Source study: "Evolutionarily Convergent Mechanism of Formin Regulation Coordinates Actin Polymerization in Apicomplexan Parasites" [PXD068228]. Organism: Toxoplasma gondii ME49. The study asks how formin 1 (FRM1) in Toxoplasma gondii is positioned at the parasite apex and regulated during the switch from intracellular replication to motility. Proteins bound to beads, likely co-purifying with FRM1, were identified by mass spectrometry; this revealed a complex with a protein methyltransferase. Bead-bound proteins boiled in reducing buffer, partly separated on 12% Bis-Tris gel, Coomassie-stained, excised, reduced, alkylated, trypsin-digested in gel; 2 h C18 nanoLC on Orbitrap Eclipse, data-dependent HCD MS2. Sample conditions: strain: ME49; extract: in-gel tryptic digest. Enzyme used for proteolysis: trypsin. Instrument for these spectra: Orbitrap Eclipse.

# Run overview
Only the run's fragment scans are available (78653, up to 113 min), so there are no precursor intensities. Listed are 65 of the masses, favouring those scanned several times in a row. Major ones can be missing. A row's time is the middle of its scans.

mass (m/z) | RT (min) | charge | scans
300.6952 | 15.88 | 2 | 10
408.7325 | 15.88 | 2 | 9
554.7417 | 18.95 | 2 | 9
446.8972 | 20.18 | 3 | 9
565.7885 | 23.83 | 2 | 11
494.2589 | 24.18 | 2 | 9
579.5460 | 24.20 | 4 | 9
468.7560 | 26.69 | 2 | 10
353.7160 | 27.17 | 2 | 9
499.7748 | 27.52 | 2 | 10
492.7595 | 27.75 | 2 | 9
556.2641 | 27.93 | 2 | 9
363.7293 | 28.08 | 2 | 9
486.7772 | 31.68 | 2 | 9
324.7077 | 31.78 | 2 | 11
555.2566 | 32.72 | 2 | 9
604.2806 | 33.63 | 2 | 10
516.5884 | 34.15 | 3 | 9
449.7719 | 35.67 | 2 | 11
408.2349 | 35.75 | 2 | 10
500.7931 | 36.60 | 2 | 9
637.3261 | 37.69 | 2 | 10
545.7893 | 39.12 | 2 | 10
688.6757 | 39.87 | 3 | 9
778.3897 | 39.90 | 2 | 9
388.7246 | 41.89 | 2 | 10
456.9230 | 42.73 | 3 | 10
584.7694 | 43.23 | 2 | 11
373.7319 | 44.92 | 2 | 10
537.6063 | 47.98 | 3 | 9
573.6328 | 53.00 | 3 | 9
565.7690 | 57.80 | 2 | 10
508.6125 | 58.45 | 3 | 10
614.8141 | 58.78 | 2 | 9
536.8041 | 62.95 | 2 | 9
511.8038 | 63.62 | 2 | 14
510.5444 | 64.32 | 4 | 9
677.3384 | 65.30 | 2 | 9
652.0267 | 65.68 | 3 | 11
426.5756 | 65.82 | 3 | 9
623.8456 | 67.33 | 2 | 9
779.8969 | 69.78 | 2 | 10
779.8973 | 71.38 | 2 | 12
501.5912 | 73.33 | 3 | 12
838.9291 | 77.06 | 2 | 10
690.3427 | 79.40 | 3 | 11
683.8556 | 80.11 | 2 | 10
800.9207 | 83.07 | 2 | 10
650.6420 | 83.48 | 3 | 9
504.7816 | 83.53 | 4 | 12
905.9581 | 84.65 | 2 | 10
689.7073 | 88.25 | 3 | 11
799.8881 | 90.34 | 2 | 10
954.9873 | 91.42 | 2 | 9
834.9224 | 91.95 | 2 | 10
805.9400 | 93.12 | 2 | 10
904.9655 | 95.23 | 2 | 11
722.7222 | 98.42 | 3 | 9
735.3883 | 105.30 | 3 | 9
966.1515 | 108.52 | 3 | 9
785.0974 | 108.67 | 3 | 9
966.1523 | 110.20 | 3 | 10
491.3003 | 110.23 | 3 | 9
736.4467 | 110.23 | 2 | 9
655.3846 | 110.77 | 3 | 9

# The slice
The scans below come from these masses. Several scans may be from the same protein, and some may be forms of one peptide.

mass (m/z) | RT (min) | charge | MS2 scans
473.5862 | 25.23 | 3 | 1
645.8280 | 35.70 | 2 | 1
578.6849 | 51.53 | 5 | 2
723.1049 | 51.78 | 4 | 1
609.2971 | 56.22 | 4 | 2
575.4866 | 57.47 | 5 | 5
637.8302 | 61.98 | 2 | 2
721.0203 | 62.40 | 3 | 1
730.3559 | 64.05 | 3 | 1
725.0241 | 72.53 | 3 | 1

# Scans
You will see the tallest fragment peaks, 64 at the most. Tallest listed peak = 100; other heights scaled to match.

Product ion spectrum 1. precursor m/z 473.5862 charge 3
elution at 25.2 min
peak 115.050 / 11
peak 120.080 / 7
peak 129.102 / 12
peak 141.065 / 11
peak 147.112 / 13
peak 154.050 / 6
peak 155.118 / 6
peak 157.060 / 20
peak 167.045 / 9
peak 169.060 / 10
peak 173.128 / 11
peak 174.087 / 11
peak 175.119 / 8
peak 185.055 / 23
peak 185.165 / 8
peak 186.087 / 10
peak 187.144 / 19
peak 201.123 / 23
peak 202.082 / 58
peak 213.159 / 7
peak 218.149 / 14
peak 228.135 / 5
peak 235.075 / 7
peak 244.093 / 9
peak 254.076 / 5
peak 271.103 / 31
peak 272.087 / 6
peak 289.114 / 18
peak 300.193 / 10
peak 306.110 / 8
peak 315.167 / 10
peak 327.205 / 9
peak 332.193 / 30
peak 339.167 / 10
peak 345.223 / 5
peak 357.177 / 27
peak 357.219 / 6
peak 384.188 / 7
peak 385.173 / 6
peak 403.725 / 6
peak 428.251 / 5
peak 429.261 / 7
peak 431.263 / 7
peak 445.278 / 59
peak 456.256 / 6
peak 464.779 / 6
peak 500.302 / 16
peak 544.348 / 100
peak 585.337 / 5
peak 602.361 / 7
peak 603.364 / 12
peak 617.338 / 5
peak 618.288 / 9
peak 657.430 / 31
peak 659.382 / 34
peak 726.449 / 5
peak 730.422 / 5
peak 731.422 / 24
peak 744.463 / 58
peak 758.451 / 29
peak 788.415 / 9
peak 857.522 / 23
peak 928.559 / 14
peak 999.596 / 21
Assignments: y1+ at 147.11 | y4+ at 544.35 | y5+ at 659.38 | y6+ at 758.45 | y7+ at 857.52 | y7++ at 429.26 | y8+ at 928.56 | y8++ at 464.78 | y9+ at 999.60 | y9++ at 500.30 | y11++ at 617.34 | b2+ at 186.09 | y1-H2O+ at 129.10 | y11-CH4SO++ at 585.34 | b2-NH3+ at 169.06 | int SM(+15.99)A at 306.11 | int DQI at 357.18
Best match: ANSM(+15.99)AAVVDQIRK
Est. probability: 0.99
Protein: Transmembrane protein (TGME49_212300, S8G5E3)
Further peaks fit a co-eluting peptide: SNSLVLNAK (2+, m/z 473.27): b2+ at 202.08 | y2+ at 218.15 | b3+ at 289.11 | y3+ at 332.19 | y4+ at 445.28 | y6+ at 657.43 | y7+ at 744.46

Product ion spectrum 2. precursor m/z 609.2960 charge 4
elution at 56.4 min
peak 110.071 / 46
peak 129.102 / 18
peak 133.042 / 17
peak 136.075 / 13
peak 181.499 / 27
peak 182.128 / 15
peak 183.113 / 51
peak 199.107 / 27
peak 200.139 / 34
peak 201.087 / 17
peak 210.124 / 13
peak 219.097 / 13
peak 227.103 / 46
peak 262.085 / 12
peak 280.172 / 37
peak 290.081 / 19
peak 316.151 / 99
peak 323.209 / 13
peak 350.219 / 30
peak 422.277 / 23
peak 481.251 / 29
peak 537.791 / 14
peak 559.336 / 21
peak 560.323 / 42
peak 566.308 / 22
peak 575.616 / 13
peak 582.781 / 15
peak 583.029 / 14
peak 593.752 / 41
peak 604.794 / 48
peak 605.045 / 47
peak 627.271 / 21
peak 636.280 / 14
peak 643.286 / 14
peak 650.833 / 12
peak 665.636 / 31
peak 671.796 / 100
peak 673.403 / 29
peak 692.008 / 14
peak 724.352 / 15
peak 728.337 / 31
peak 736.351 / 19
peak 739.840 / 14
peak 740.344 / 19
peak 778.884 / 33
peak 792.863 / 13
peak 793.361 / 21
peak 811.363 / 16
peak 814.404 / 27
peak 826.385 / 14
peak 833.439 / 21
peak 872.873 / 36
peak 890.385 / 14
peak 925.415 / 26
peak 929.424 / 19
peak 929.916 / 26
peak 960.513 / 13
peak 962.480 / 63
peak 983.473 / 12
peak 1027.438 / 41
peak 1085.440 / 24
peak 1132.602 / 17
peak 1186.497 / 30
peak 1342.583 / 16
Assignments: y2+ at 219.10 | y3+ at 316.15 | y7+ at 811.36 | y8+ at 925.42 | y9+ at 1085.44 | y10+ at 1186.50 | y10++ at 593.75 | y11++ at 643.29 | y12+ at 1342.58 | y12++ at 671.80 | y13++ at 728.34 | y14++ at 792.86 | y15++ at 872.87 | y16++ at 929.42 | y17+++ at 665.64 | y19+++ at 736.35 | y2-H2O+ at 201.09 | y7-H2O+ at 793.36 | b2-H2O+ at 210.12 | b3-H2O+ at 323.21 | b4-H2O+ at 422.28 | b5-H2O+ at 559.34 | b5-NH3+ at 560.32 | b5-H2O++ at 280.17 | b6-NH3+ at 673.40 | b7-NH3+ at 833.44 | b8-NH3+ at 962.48 | b8-H2O++ at 481.25 | b9-H2O++ at 537.79 | b10-NH3+ at 1132.60 | b10-H2O++ at 566.31 | a2+ at 200.14 | parent-H2O++++ at 604.79 | parent-NH3++++ at 605.05 | int PE-CO at 199.11 | int PE at 227.10 | int TC(+57.02) at 262.09 | int C(+57.02)E at 290.08 | int LVH at 350.22 | imm(H) at 110.07 | imm(C(cam)) at 133.04
Best match: QVLVHIC(+57.02)EIGVTC(+57.02)NSDRHPEA
Est. probability: 0.99
Protein: Transmembrane protein (TGME49_212300, S8G5E3)

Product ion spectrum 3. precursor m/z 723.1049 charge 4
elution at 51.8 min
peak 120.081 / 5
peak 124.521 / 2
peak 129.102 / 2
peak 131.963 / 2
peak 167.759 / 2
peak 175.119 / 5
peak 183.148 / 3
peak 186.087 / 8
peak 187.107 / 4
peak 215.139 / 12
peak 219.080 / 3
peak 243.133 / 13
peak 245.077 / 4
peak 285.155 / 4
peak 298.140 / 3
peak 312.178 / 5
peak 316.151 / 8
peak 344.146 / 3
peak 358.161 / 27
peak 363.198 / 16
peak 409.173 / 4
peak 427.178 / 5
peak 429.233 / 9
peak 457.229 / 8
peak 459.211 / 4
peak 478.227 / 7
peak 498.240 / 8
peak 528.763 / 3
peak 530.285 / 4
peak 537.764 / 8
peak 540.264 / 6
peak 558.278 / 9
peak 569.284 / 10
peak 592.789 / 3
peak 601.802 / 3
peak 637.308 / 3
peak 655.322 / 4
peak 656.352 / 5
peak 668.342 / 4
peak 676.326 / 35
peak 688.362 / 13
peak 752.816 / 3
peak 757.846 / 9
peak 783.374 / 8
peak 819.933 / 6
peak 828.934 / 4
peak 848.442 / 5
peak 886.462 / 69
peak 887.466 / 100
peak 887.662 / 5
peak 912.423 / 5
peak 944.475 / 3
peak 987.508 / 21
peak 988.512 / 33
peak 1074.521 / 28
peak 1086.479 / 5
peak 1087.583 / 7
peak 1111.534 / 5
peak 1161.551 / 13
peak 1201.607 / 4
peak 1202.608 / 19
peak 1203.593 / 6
Assignments: y1+ at 175.12 | y2+ at 312.18 | y4+ at 498.24 | y5+ at 569.28 | y6+ at 668.34 | y7+ at 783.37 | y8+ at 912.42 | y10+ at 1086.48 | y14++ at 757.85 | b2+ at 219.08 | b7+++ at 285.16 | b13++ at 688.36 | b16++ at 828.93 | b21++ at 1111.53 | b16-H2O++ at 819.93 | imm(F) at 120.08
Best match: M(+15.99)AVEIHRPVPGTAPPSFSSEDVAGEHR
Est. probability: 0.90
Protein: Transmembrane protein (TGME49_212300, S8G5E3)
Further peaks fit a co-eluting peptide: IEDVTPIPTDSTR (2+, m/z 722.37): b2+ at 243.13 | b3+ at 358.16 | y3+ at 363.20 | b4+ at 457.23 | y4+ at 478.23 | b5+ at 558.28 | y6+ at 676.33 | y8+ at 886.46 | y9+ at 987.51 | y11+ at 1201.61

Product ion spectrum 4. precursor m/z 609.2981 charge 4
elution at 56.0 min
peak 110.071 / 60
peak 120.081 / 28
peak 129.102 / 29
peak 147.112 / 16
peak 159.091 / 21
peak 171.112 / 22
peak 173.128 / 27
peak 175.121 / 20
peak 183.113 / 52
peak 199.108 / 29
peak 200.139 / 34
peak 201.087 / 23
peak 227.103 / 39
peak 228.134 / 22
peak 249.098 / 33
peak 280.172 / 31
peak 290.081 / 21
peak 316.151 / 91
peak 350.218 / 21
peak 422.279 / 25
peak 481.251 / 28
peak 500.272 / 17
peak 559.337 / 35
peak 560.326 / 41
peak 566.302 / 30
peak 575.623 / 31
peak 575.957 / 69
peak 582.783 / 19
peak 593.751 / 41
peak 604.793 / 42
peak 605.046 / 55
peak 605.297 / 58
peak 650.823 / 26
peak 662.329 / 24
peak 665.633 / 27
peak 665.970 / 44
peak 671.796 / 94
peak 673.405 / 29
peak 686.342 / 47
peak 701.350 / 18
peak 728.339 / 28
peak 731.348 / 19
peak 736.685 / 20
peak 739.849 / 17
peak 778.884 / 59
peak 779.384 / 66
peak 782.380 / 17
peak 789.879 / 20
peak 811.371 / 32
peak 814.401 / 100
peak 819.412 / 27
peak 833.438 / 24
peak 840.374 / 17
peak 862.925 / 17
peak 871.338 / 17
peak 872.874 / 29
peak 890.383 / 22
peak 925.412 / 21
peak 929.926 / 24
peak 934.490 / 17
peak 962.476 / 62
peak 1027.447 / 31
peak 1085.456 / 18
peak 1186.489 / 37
The same precursor as scan 2 and at about the same time. The peaks in common include scan 2's y8+, y9+, y10+, y10++, y12++, y13++, y15++ and y17+++.
Assignments: y3+ at 316.15 | y7+ at 811.37 | y8+ at 925.41 | y9+ at 1085.46 | y10+ at 1186.49 | y10++ at 593.75 | y12++ at 671.80 | y13++ at 728.34 | y15++ at 872.87 | y17+++ at 665.63 | b2+ at 228.13 | b20+++ at 782.38 | y2-H2O+ at 201.09 | b4-H2O+ at 422.28 | b5-H2O+ at 559.34 | b5-NH3+ at 560.33 | b5-H2O++ at 280.17 | b6-NH3+ at 673.41 | b7-NH3+ at 833.44 | b8-NH3+ at 962.48 | b8-H2O++ at 481.25 | b10-H2O++ at 566.30 | a2+ at 200.14 | parent-H2O++++ at 604.79 | parent-NH3++++ at 605.05 | int IG at 171.11 | int PE-CO at 199.11 | int PE at 227.10 | int C(+57.02)E at 290.08 | int LVH at 350.22 | imm(H) at 110.07 | parent-NH3++++ isotope at 605.30 | y17+++ isotope at 665.97
Best match: QVLVHIC(+57.02)EIGVTC(+57.02)NSDRHPEA
Est. probability: 0.99
Protein: Transmembrane protein (TGME49_212300, S8G5E3)

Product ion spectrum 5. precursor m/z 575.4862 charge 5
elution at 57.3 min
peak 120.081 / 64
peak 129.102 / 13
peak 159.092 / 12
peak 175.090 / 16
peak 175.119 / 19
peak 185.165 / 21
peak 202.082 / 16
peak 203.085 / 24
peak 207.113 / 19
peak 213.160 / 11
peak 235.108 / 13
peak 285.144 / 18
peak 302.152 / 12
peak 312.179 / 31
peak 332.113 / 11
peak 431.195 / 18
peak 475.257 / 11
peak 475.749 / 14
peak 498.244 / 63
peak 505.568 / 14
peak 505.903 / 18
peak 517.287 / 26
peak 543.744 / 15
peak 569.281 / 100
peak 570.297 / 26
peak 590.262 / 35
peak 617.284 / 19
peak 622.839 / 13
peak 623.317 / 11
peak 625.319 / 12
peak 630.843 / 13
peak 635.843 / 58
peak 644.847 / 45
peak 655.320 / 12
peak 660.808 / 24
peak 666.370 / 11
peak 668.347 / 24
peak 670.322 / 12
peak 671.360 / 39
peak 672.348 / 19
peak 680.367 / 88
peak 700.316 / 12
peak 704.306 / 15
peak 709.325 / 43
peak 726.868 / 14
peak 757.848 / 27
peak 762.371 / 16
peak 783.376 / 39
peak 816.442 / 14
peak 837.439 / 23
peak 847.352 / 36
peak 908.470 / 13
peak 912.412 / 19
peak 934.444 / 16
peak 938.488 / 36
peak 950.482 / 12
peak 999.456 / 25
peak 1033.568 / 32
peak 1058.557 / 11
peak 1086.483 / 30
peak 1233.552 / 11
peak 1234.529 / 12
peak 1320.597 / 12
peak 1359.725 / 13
Relative to scan 3, the neutral mass is about 16.00 Da lighter. Recurring here: scan 3's y2+, y4+, y5+, y6+, y7+, y8+, y10+ and y14++. Moved by the same mass, divided by the ion's charge: scan 3's b2+ to 203.09, b13++ to 680.37.
Assignments: y1+ at 175.12 | y2+ at 312.18 | y4+ at 498.24 | y5+ at 569.28 | y5++ at 285.14 | y6+ at 668.35 | y7+ at 783.38 | y8+ at 912.41 | y9+ at 999.46 | y10+ at 1086.48 | y10++ at 543.74 | y11+ at 1233.55 | y11++ at 617.28 | y12+ at 1320.60 | y12++ at 660.81 | y13++ at 709.33 | y14++ at 757.85 | y14+++ at 505.57 | b2+ at 203.09 | b3+ at 302.15 | b4+ at 431.20 | b7+ at 837.44 | b9+ at 1033.57 | b9++ at 517.29 | b12++ at 644.85 | b13+ at 1359.73 | b13++ at 680.37 | y13-H2O++ at 700.32 | b12-H2O++ at 635.84 | b13-H2O++ at 671.36 | a2+ at 175.09 | int SF-CO at 207.11 | int SF at 235.11 | imm(F) at 120.08 | y14+++ isotope at 505.90
Best match: MAVEIHRPVPGTAPPSFSSEDVAGEHR
Est. probability: 0.99
Protein: Transmembrane protein (TGME49_212300, S8G5E3)

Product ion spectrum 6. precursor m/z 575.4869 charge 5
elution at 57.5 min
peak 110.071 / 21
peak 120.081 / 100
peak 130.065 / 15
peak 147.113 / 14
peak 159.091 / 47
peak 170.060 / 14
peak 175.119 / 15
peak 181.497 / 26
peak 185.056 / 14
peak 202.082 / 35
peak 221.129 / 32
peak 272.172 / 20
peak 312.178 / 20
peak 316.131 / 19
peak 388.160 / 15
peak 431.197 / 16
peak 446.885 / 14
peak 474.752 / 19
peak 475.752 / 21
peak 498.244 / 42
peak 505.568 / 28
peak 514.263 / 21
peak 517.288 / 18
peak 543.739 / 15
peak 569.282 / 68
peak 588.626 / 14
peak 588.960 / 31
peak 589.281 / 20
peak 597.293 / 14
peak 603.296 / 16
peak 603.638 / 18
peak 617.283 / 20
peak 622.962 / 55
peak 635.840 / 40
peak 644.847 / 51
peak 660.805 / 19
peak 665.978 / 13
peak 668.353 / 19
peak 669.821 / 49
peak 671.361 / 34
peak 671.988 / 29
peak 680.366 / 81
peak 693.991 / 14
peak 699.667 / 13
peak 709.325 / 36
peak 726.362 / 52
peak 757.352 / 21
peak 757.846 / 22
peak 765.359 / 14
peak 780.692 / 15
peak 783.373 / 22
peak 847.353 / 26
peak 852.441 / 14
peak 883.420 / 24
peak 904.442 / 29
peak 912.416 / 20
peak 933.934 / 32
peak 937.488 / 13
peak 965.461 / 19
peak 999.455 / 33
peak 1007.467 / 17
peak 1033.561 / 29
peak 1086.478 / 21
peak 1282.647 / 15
Same precursor as scan 5 and at about the same time. Shared peaks include scan 5's y9+, y10+, y10++, y11++, y12++, y13++, y14++ and y14+++.
Assignments: y1+ at 175.12 | y2+ at 312.18 | y4+ at 498.24 | y5+ at 569.28 | y6+ at 668.35 | y7+ at 783.37 | y8+ at 912.42 | y9+ at 999.46 | y10+ at 1086.48 | y10++ at 543.74 | y11++ at 617.28 | y12++ at 660.81 | y13++ at 709.33 | y14++ at 757.85 | y14+++ at 505.57 | b4+ at 431.20 | b9+ at 1033.56 | b9++ at 517.29 | b12++ at 644.85 | b13++ at 680.37 | y7-H2O+ at 765.36 | b12-H2O++ at 635.84 | b13-H2O++ at 671.36 | imm(H) at 110.07 | imm(F) at 120.08
Best match: MAVEIHRPVPGTAPPSFSSEDVAGEHR
Est. probability: 0.99
Protein: Transmembrane protein (TGME49_212300, S8G5E3)

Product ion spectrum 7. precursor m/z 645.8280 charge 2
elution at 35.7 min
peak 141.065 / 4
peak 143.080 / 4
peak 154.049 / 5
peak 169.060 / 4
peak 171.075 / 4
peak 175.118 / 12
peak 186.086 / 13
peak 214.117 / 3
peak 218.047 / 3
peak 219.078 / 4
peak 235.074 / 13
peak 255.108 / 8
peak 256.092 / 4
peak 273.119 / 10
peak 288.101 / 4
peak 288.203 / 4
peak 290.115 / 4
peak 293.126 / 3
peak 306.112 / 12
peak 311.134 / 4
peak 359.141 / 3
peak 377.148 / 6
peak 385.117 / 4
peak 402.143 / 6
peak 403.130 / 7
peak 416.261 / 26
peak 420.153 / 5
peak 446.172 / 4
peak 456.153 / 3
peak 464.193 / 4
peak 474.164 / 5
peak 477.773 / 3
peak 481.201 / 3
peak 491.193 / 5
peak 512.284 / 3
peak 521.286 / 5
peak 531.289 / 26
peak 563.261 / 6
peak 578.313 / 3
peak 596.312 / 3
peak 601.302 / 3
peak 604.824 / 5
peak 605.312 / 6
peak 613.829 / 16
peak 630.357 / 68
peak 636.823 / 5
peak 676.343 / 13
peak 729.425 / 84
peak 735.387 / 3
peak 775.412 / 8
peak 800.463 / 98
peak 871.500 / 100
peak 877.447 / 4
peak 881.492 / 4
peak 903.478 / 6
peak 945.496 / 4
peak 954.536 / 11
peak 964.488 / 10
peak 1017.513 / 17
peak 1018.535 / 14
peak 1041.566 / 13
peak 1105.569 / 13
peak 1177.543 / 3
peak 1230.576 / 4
Against scan 1, the neutral mass is about 128.10 Da lighter. Recurring here: that scan's b2+. Shifted by that mass: scan 1's y4+ to 416.26 (y3+ here), y5+ to 531.29 (y4+ here), y6+ to 630.36 (y5+ here), y7+ to 729.43 (y6+ here), y8+ to 800.46 (y7+ here).
Assignments: y1+ at 175.12 | y2+ at 288.20 | y3+ at 416.26 | y4+ at 531.29 | y5+ at 630.36 | y6+ at 729.43 | y7+ at 800.46 | y8+ at 871.50 | y9+ at 1018.54 | y10+ at 1105.57 | b2+ at 186.09 | b3+ at 273.12 | b4+ at 420.15 | b5+ at 491.19 | y9-CH4SO+ at 954.54 | y10-CH4SO+ at 1041.57 | y11-H2O++ at 601.30 | b2-NH3+ at 169.06 | b3-H2O+ at 255.11 | b3-NH3+ at 256.09 | b4-H2O+ at 402.14 | b4-NH3+ at 403.13 | b5-NH3+ at 474.16 | parent-CH4SO++ at 613.83 | parent-H2O++ at 636.82 | int AA at 143.08 | int M(+15.99)A at 219.08 | int SM(+15.99) at 235.07 | int SM(+15.99)A-H2O at 288.10 | int M(+15.99)AA at 290.12 | int SM(+15.99)A at 306.11 | int SM(+15.99)AA at 377.15
Best match: ANSM(+15.99)AAVVDQIR
Est. probability: 0.99
Protein: Transmembrane protein (TGME49_212300, S8G5E3)

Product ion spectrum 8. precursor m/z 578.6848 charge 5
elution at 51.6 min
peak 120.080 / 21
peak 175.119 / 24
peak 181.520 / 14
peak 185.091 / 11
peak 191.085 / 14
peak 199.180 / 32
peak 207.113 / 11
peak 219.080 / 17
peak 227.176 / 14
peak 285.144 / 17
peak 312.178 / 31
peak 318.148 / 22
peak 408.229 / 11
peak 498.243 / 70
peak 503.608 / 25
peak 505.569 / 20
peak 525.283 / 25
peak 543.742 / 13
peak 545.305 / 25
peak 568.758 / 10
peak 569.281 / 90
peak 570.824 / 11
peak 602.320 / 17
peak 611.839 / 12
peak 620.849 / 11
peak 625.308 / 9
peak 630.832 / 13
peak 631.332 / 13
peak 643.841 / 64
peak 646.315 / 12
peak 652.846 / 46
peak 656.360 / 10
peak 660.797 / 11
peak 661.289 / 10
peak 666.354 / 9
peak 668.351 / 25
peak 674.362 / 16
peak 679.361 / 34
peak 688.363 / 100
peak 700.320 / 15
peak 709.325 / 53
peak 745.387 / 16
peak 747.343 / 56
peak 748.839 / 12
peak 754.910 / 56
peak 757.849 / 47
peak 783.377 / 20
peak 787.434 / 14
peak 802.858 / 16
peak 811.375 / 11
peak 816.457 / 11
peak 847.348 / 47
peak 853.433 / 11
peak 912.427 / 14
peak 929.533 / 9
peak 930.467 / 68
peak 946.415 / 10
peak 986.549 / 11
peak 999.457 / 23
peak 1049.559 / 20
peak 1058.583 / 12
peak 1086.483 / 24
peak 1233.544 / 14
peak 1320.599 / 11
Same neutral mass as scan 3, at another charge and at about the same time. Shared peaks include scan 3's y2+, y4+, y5+, y6+, y7+, y8+, y10+ and y14++.
Assignments: y1+ at 175.12 | y2+ at 312.18 | y4+ at 498.24 | y5+ at 569.28 | y5++ at 285.14 | y6+ at 668.35 | y7+ at 783.38 | y8+ at 912.43 | y9+ at 999.46 | y10+ at 1086.48 | y10++ at 543.74 | y11+ at 1233.54 | y12++ at 660.80 | y13++ at 709.33 | y14++ at 757.85 | y14+++ at 505.57 | b2+ at 219.08 | b3+ at 318.15 | b7+ at 853.43 | b9+ at 1049.56 | b9++ at 525.28 | b11++ at 602.32 | b12++ at 652.85 | b13++ at 688.36 | y13-H2O++ at 700.32 | y14-H2O++ at 748.84 | b12-H2O++ at 643.84 | b13-H2O++ at 679.36 | a2+ at 191.09 | int PS at 185.09 | imm(F) at 120.08
Best match: M(+15.99)AVEIHRPVPGTAPPSFSSEDVAGEHR
Est. probability: 0.99
Protein: Transmembrane protein (TGME49_212300, S8G5E3)

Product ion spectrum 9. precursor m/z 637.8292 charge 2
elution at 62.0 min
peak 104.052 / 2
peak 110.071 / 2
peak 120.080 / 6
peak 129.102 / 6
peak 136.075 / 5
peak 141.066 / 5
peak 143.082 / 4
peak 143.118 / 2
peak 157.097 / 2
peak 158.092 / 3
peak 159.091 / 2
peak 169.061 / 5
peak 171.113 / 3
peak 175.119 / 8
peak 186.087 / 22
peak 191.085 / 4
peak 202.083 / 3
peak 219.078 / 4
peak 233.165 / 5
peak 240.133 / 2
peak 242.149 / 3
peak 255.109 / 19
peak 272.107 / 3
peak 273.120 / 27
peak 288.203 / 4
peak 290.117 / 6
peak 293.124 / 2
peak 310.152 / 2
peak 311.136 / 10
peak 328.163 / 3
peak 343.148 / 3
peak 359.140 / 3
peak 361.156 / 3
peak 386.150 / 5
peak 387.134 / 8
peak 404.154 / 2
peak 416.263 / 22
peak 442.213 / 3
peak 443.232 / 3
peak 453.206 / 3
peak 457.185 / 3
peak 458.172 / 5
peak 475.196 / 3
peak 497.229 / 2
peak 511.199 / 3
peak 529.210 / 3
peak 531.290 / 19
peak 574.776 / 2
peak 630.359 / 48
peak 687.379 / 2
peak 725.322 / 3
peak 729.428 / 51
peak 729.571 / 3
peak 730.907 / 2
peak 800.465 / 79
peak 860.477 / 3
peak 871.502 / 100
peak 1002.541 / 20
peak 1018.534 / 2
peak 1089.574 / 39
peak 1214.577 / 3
Compared with scan 7, the neutral mass is about 16.00 Da lighter. Shared peaks include that scan's y1+, y2+, y3+, y4+, y5+, y6+, y7+ and y8+. Shifted by that mass: that scan's b5+ to 475.20, y9+ to 1002.54, y10+ to 1089.57.
Assignments: y1+ at 175.12 | y2+ at 288.20 | y3+ at 416.26 | y4+ at 531.29 | y5+ at 630.36 | y6+ at 729.43 | y7+ at 800.47 | y8+ at 871.50 | y9+ at 1002.54 | y10+ at 1089.57 | b2+ at 186.09 | b3+ at 273.12 | b5+ at 475.20 | b2-NH3+ at 169.06 | b3-H2O+ at 255.11 | b4-H2O+ at 386.15 | b4-NH3+ at 387.13 | b5-H2O+ at 457.19 | b5-NH3+ at 458.17 | b6-NH3+ at 529.21 | a2+ at 158.09 | int AA at 143.08 | int AV-CO at 143.12 | int AV at 171.11 | int SM-CO at 191.09 | int NS at 202.08 | int SM at 219.08 | int QI at 242.15 | int SMA-H2O at 272.11 | int SMA at 290.12 | int SMAA at 361.16 | imm(M) at 104.05
Best match: ANSMAAVVDQIR
Est. probability: 0.99
Protein: Transmembrane protein (TGME49_212300, S8G5E3)

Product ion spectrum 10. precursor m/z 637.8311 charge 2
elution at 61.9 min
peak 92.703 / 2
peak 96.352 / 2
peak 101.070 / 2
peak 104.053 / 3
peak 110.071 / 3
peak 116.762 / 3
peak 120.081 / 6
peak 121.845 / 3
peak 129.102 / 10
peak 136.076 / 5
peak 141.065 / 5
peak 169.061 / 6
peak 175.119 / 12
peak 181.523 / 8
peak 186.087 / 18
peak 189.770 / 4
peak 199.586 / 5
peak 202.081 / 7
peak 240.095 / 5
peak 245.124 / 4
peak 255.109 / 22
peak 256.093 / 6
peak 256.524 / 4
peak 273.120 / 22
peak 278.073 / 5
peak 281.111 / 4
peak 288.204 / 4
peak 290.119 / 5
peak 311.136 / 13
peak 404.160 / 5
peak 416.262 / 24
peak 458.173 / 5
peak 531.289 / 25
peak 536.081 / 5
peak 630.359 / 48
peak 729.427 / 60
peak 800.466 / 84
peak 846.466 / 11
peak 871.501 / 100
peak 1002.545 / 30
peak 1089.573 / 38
The same precursor as scan 9 and at about the same time. Recurring here: scan 9's y3+, y4+, y5+, y6+, y7+, y8+, y9+ and y10+.
Assignments: y1+ at 175.12 | y2+ at 288.20 | y3+ at 416.26 | y4+ at 531.29 | y5+ at 630.36 | y6+ at 729.43 | y7+ at 800.47 | y8+ at 871.50 | y9+ at 1002.55 | y10+ at 1089.57 | b2+ at 186.09 | b3+ at 273.12 | b4+ at 404.16 | b2-NH3+ at 169.06 | b3-H2O+ at 255.11 | b3-NH3+ at 256.09 | b5-NH3+ at 458.17 | a3+ at 245.12 | int NS at 202.08 | int SMA at 290.12 | imm(Q) at 101.07 | imm(M) at 104.05
Best match: ANSMAAVVDQIR
Est. probability: 0.99
Protein: Transmembrane protein (TGME49_212300, S8G5E3)

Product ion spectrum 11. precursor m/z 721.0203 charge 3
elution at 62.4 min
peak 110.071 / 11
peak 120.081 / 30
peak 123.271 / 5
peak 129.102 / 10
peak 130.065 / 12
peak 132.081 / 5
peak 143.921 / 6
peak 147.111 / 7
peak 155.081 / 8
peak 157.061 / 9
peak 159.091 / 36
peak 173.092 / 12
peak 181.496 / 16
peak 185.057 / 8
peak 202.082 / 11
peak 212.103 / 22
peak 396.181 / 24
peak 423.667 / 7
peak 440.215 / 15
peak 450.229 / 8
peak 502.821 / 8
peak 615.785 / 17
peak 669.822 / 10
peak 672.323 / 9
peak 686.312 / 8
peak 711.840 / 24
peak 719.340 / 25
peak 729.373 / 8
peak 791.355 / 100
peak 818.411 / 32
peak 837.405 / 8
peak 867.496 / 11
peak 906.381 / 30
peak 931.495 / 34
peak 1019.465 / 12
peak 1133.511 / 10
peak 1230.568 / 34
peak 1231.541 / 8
Assignments: y4+ at 450.23 | y7+ at 791.36 | y7++ at 396.18 | y8+ at 906.38 | y9+ at 1019.47 | y10+ at 1133.51 | y11+ at 1230.57 | y11++ at 615.79 | y12++ at 672.32 | b6+ at 719.34 | b7+ at 818.41 | b8+ at 931.50 | b2-H2O++ at 120.08 | b8-CH4SO+ at 867.50 | int PN at 212.10 | int PNID at 440.22
Best match: KQM(+15.99)TDVVLPNIDPEDSTSR
Est. probability: 0.90
Protein: Transmembrane protein (TGME49_212300, S8G5E3)

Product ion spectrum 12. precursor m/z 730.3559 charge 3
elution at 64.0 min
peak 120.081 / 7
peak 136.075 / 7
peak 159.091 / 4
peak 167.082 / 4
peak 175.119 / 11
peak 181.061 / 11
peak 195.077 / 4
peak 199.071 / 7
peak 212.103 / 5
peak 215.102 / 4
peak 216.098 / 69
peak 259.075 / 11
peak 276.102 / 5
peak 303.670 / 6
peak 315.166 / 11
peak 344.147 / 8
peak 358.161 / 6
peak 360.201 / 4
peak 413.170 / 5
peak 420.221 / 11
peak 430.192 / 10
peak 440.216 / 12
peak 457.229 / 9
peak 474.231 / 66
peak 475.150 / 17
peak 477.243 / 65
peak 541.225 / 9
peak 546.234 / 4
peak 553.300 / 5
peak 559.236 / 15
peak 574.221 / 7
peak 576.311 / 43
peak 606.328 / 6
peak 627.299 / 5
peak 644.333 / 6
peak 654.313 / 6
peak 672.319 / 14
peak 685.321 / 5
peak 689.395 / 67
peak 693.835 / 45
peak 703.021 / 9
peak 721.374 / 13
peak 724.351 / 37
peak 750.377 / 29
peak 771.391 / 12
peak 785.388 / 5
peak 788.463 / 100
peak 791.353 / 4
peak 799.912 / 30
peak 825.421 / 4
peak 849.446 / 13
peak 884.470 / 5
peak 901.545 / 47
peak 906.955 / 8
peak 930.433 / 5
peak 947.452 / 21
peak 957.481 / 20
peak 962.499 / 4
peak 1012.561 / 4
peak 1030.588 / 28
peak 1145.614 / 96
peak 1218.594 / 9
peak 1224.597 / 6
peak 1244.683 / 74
Assignments: y1+ at 175.12 | y5+ at 606.33 | y5++ at 303.67 | y8+ at 947.45 | y8++ at 474.23 | y12++ at 693.84 | y13++ at 750.38 | y14++ at 799.91 | y15++ at 849.45 | y16++ at 906.96 | y17++ at 957.48 | b2+ at 276.10 | y8-NH3+ at 930.43 | y12-NH3++ at 685.32 | b2-CH4SO+ at 212.10 | b2-NH3+ at 259.08 | b4-NH3+ at 475.15 | b5-NH3+ at 574.22 | b7-H2O+ at 785.39 | b11-H2O+ at 1224.60 | parent-H2O+++ at 724.35 | int PNID at 440.22
Best match: QM(+15.99)TDVVLPNIDPEDSTSRR
Est. probability: 0.99
Protein: Transmembrane protein (TGME49_212300, S8G5E3)

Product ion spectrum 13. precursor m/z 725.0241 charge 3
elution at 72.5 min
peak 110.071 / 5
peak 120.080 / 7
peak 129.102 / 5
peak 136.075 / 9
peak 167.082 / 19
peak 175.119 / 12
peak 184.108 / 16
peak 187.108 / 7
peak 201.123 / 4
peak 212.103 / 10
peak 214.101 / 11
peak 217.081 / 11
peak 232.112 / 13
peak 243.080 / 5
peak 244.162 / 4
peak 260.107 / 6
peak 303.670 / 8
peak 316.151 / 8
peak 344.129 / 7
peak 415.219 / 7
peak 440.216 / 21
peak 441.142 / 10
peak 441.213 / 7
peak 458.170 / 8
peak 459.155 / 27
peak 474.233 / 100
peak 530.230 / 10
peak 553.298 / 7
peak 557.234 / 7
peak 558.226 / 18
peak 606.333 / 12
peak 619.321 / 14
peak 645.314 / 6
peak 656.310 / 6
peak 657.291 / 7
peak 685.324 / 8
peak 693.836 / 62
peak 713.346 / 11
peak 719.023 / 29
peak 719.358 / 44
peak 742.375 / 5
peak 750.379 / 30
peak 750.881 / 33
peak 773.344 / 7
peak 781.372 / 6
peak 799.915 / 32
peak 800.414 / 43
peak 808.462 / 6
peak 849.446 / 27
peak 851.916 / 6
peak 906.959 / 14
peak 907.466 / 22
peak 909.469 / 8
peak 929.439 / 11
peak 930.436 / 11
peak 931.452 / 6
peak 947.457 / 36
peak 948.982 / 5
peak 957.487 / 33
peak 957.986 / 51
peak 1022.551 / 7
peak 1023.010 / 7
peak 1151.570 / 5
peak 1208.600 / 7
Against scan 12, the neutral mass is about 16.00 Da lighter. Shared peaks include scan 12's y8+, y8++, y12++, y13++, y14++, y15++, y16++ and y17++. Moved by the same mass: that scan's b2+ to 260.11.
Assignments: y1+ at 175.12 | y5+ at 606.33 | y5++ at 303.67 | y8+ at 947.46 | y8++ at 474.23 | y11++ at 645.31 | y12++ at 693.84 | y13++ at 750.38 | y14++ at 799.92 | y15++ at 849.45 | y16++ at 906.96 | y17++ at 957.49 | y18++ at 1023.01 | b2+ at 260.11 | y8-H2O+ at 929.44 | y8-NH3+ at 930.44 | y12-NH3++ at 685.32 | b2-NH3+ at 243.08 | b3-NH3+ at 344.13 | b4-H2O+ at 458.17 | b4-NH3+ at 459.16 | b5-NH3+ at 558.23 | b6-H2O+ at 656.31 | b6-NH3+ at 657.29 | b11-H2O+ at 1208.60 | a2+ at 232.11 | parent-H2O+++ at 719.02 | int PN-CO at 184.11 | int PN at 212.10 | int TD at 217.08 | int TDV at 316.15 | int TDVV at 415.22 | int PNID at 440.22 | parent-H2O+++ isotope at 719.36 | y13++ isotope at 750.88 | y14++ isotope at 800.41 | y16++ isotope at 907.47 | y17++ isotope at 957.99
Best match: QMTDVVLPNIDPEDSTSRR
Est. probability: 0.99
Protein: Transmembrane protein (TGME49_212300, S8G5E3)

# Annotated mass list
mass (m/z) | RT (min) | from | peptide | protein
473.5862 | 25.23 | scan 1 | ANSM(+15.99)AAVVDQIRK | Transmembrane protein (S8G5E3)
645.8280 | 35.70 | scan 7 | ANSM(+15.99)AAVVDQIR | Transmembrane protein (S8G5E3)
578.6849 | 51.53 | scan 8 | M(+15.99)AVEIHRPVPGTAPPSFSSEDVAGEHR | Transmembrane protein (S8G5E3)
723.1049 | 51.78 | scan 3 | M(+15.99)AVEIHRPVPGTAPPSFSSEDVAGEHR | Transmembrane protein (S8G5E3)
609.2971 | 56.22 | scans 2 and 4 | QVLVHIC(+57.02)EIGVTC(+57.02)NSDRHPEA | Transmembrane protein (S8G5E3)
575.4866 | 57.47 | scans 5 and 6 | MAVEIHRPVPGTAPPSFSSEDVAGEHR | Transmembrane protein (S8G5E3)
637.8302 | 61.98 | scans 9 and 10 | ANSMAAVVDQIR | Transmembrane protein (S8G5E3)
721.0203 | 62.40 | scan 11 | KQM(+15.99)TDVVLPNIDPEDSTSR | Transmembrane protein (S8G5E3)
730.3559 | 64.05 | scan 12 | QM(+15.99)TDVVLPNIDPEDSTSRR | Transmembrane protein (S8G5E3)
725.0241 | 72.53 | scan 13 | QMTDVVLPNIDPEDSTSRR | Transmembrane protein (S8G5E3)

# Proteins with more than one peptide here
- Scans 1, 2, 3, 4, 5, 6, 7, 8, 9, 10, 11, 12 and 13: 6 peptides of Transmembrane protein (TGME49_212300, S8G5E3). These scans cover residues 604-683 of its 683 residues.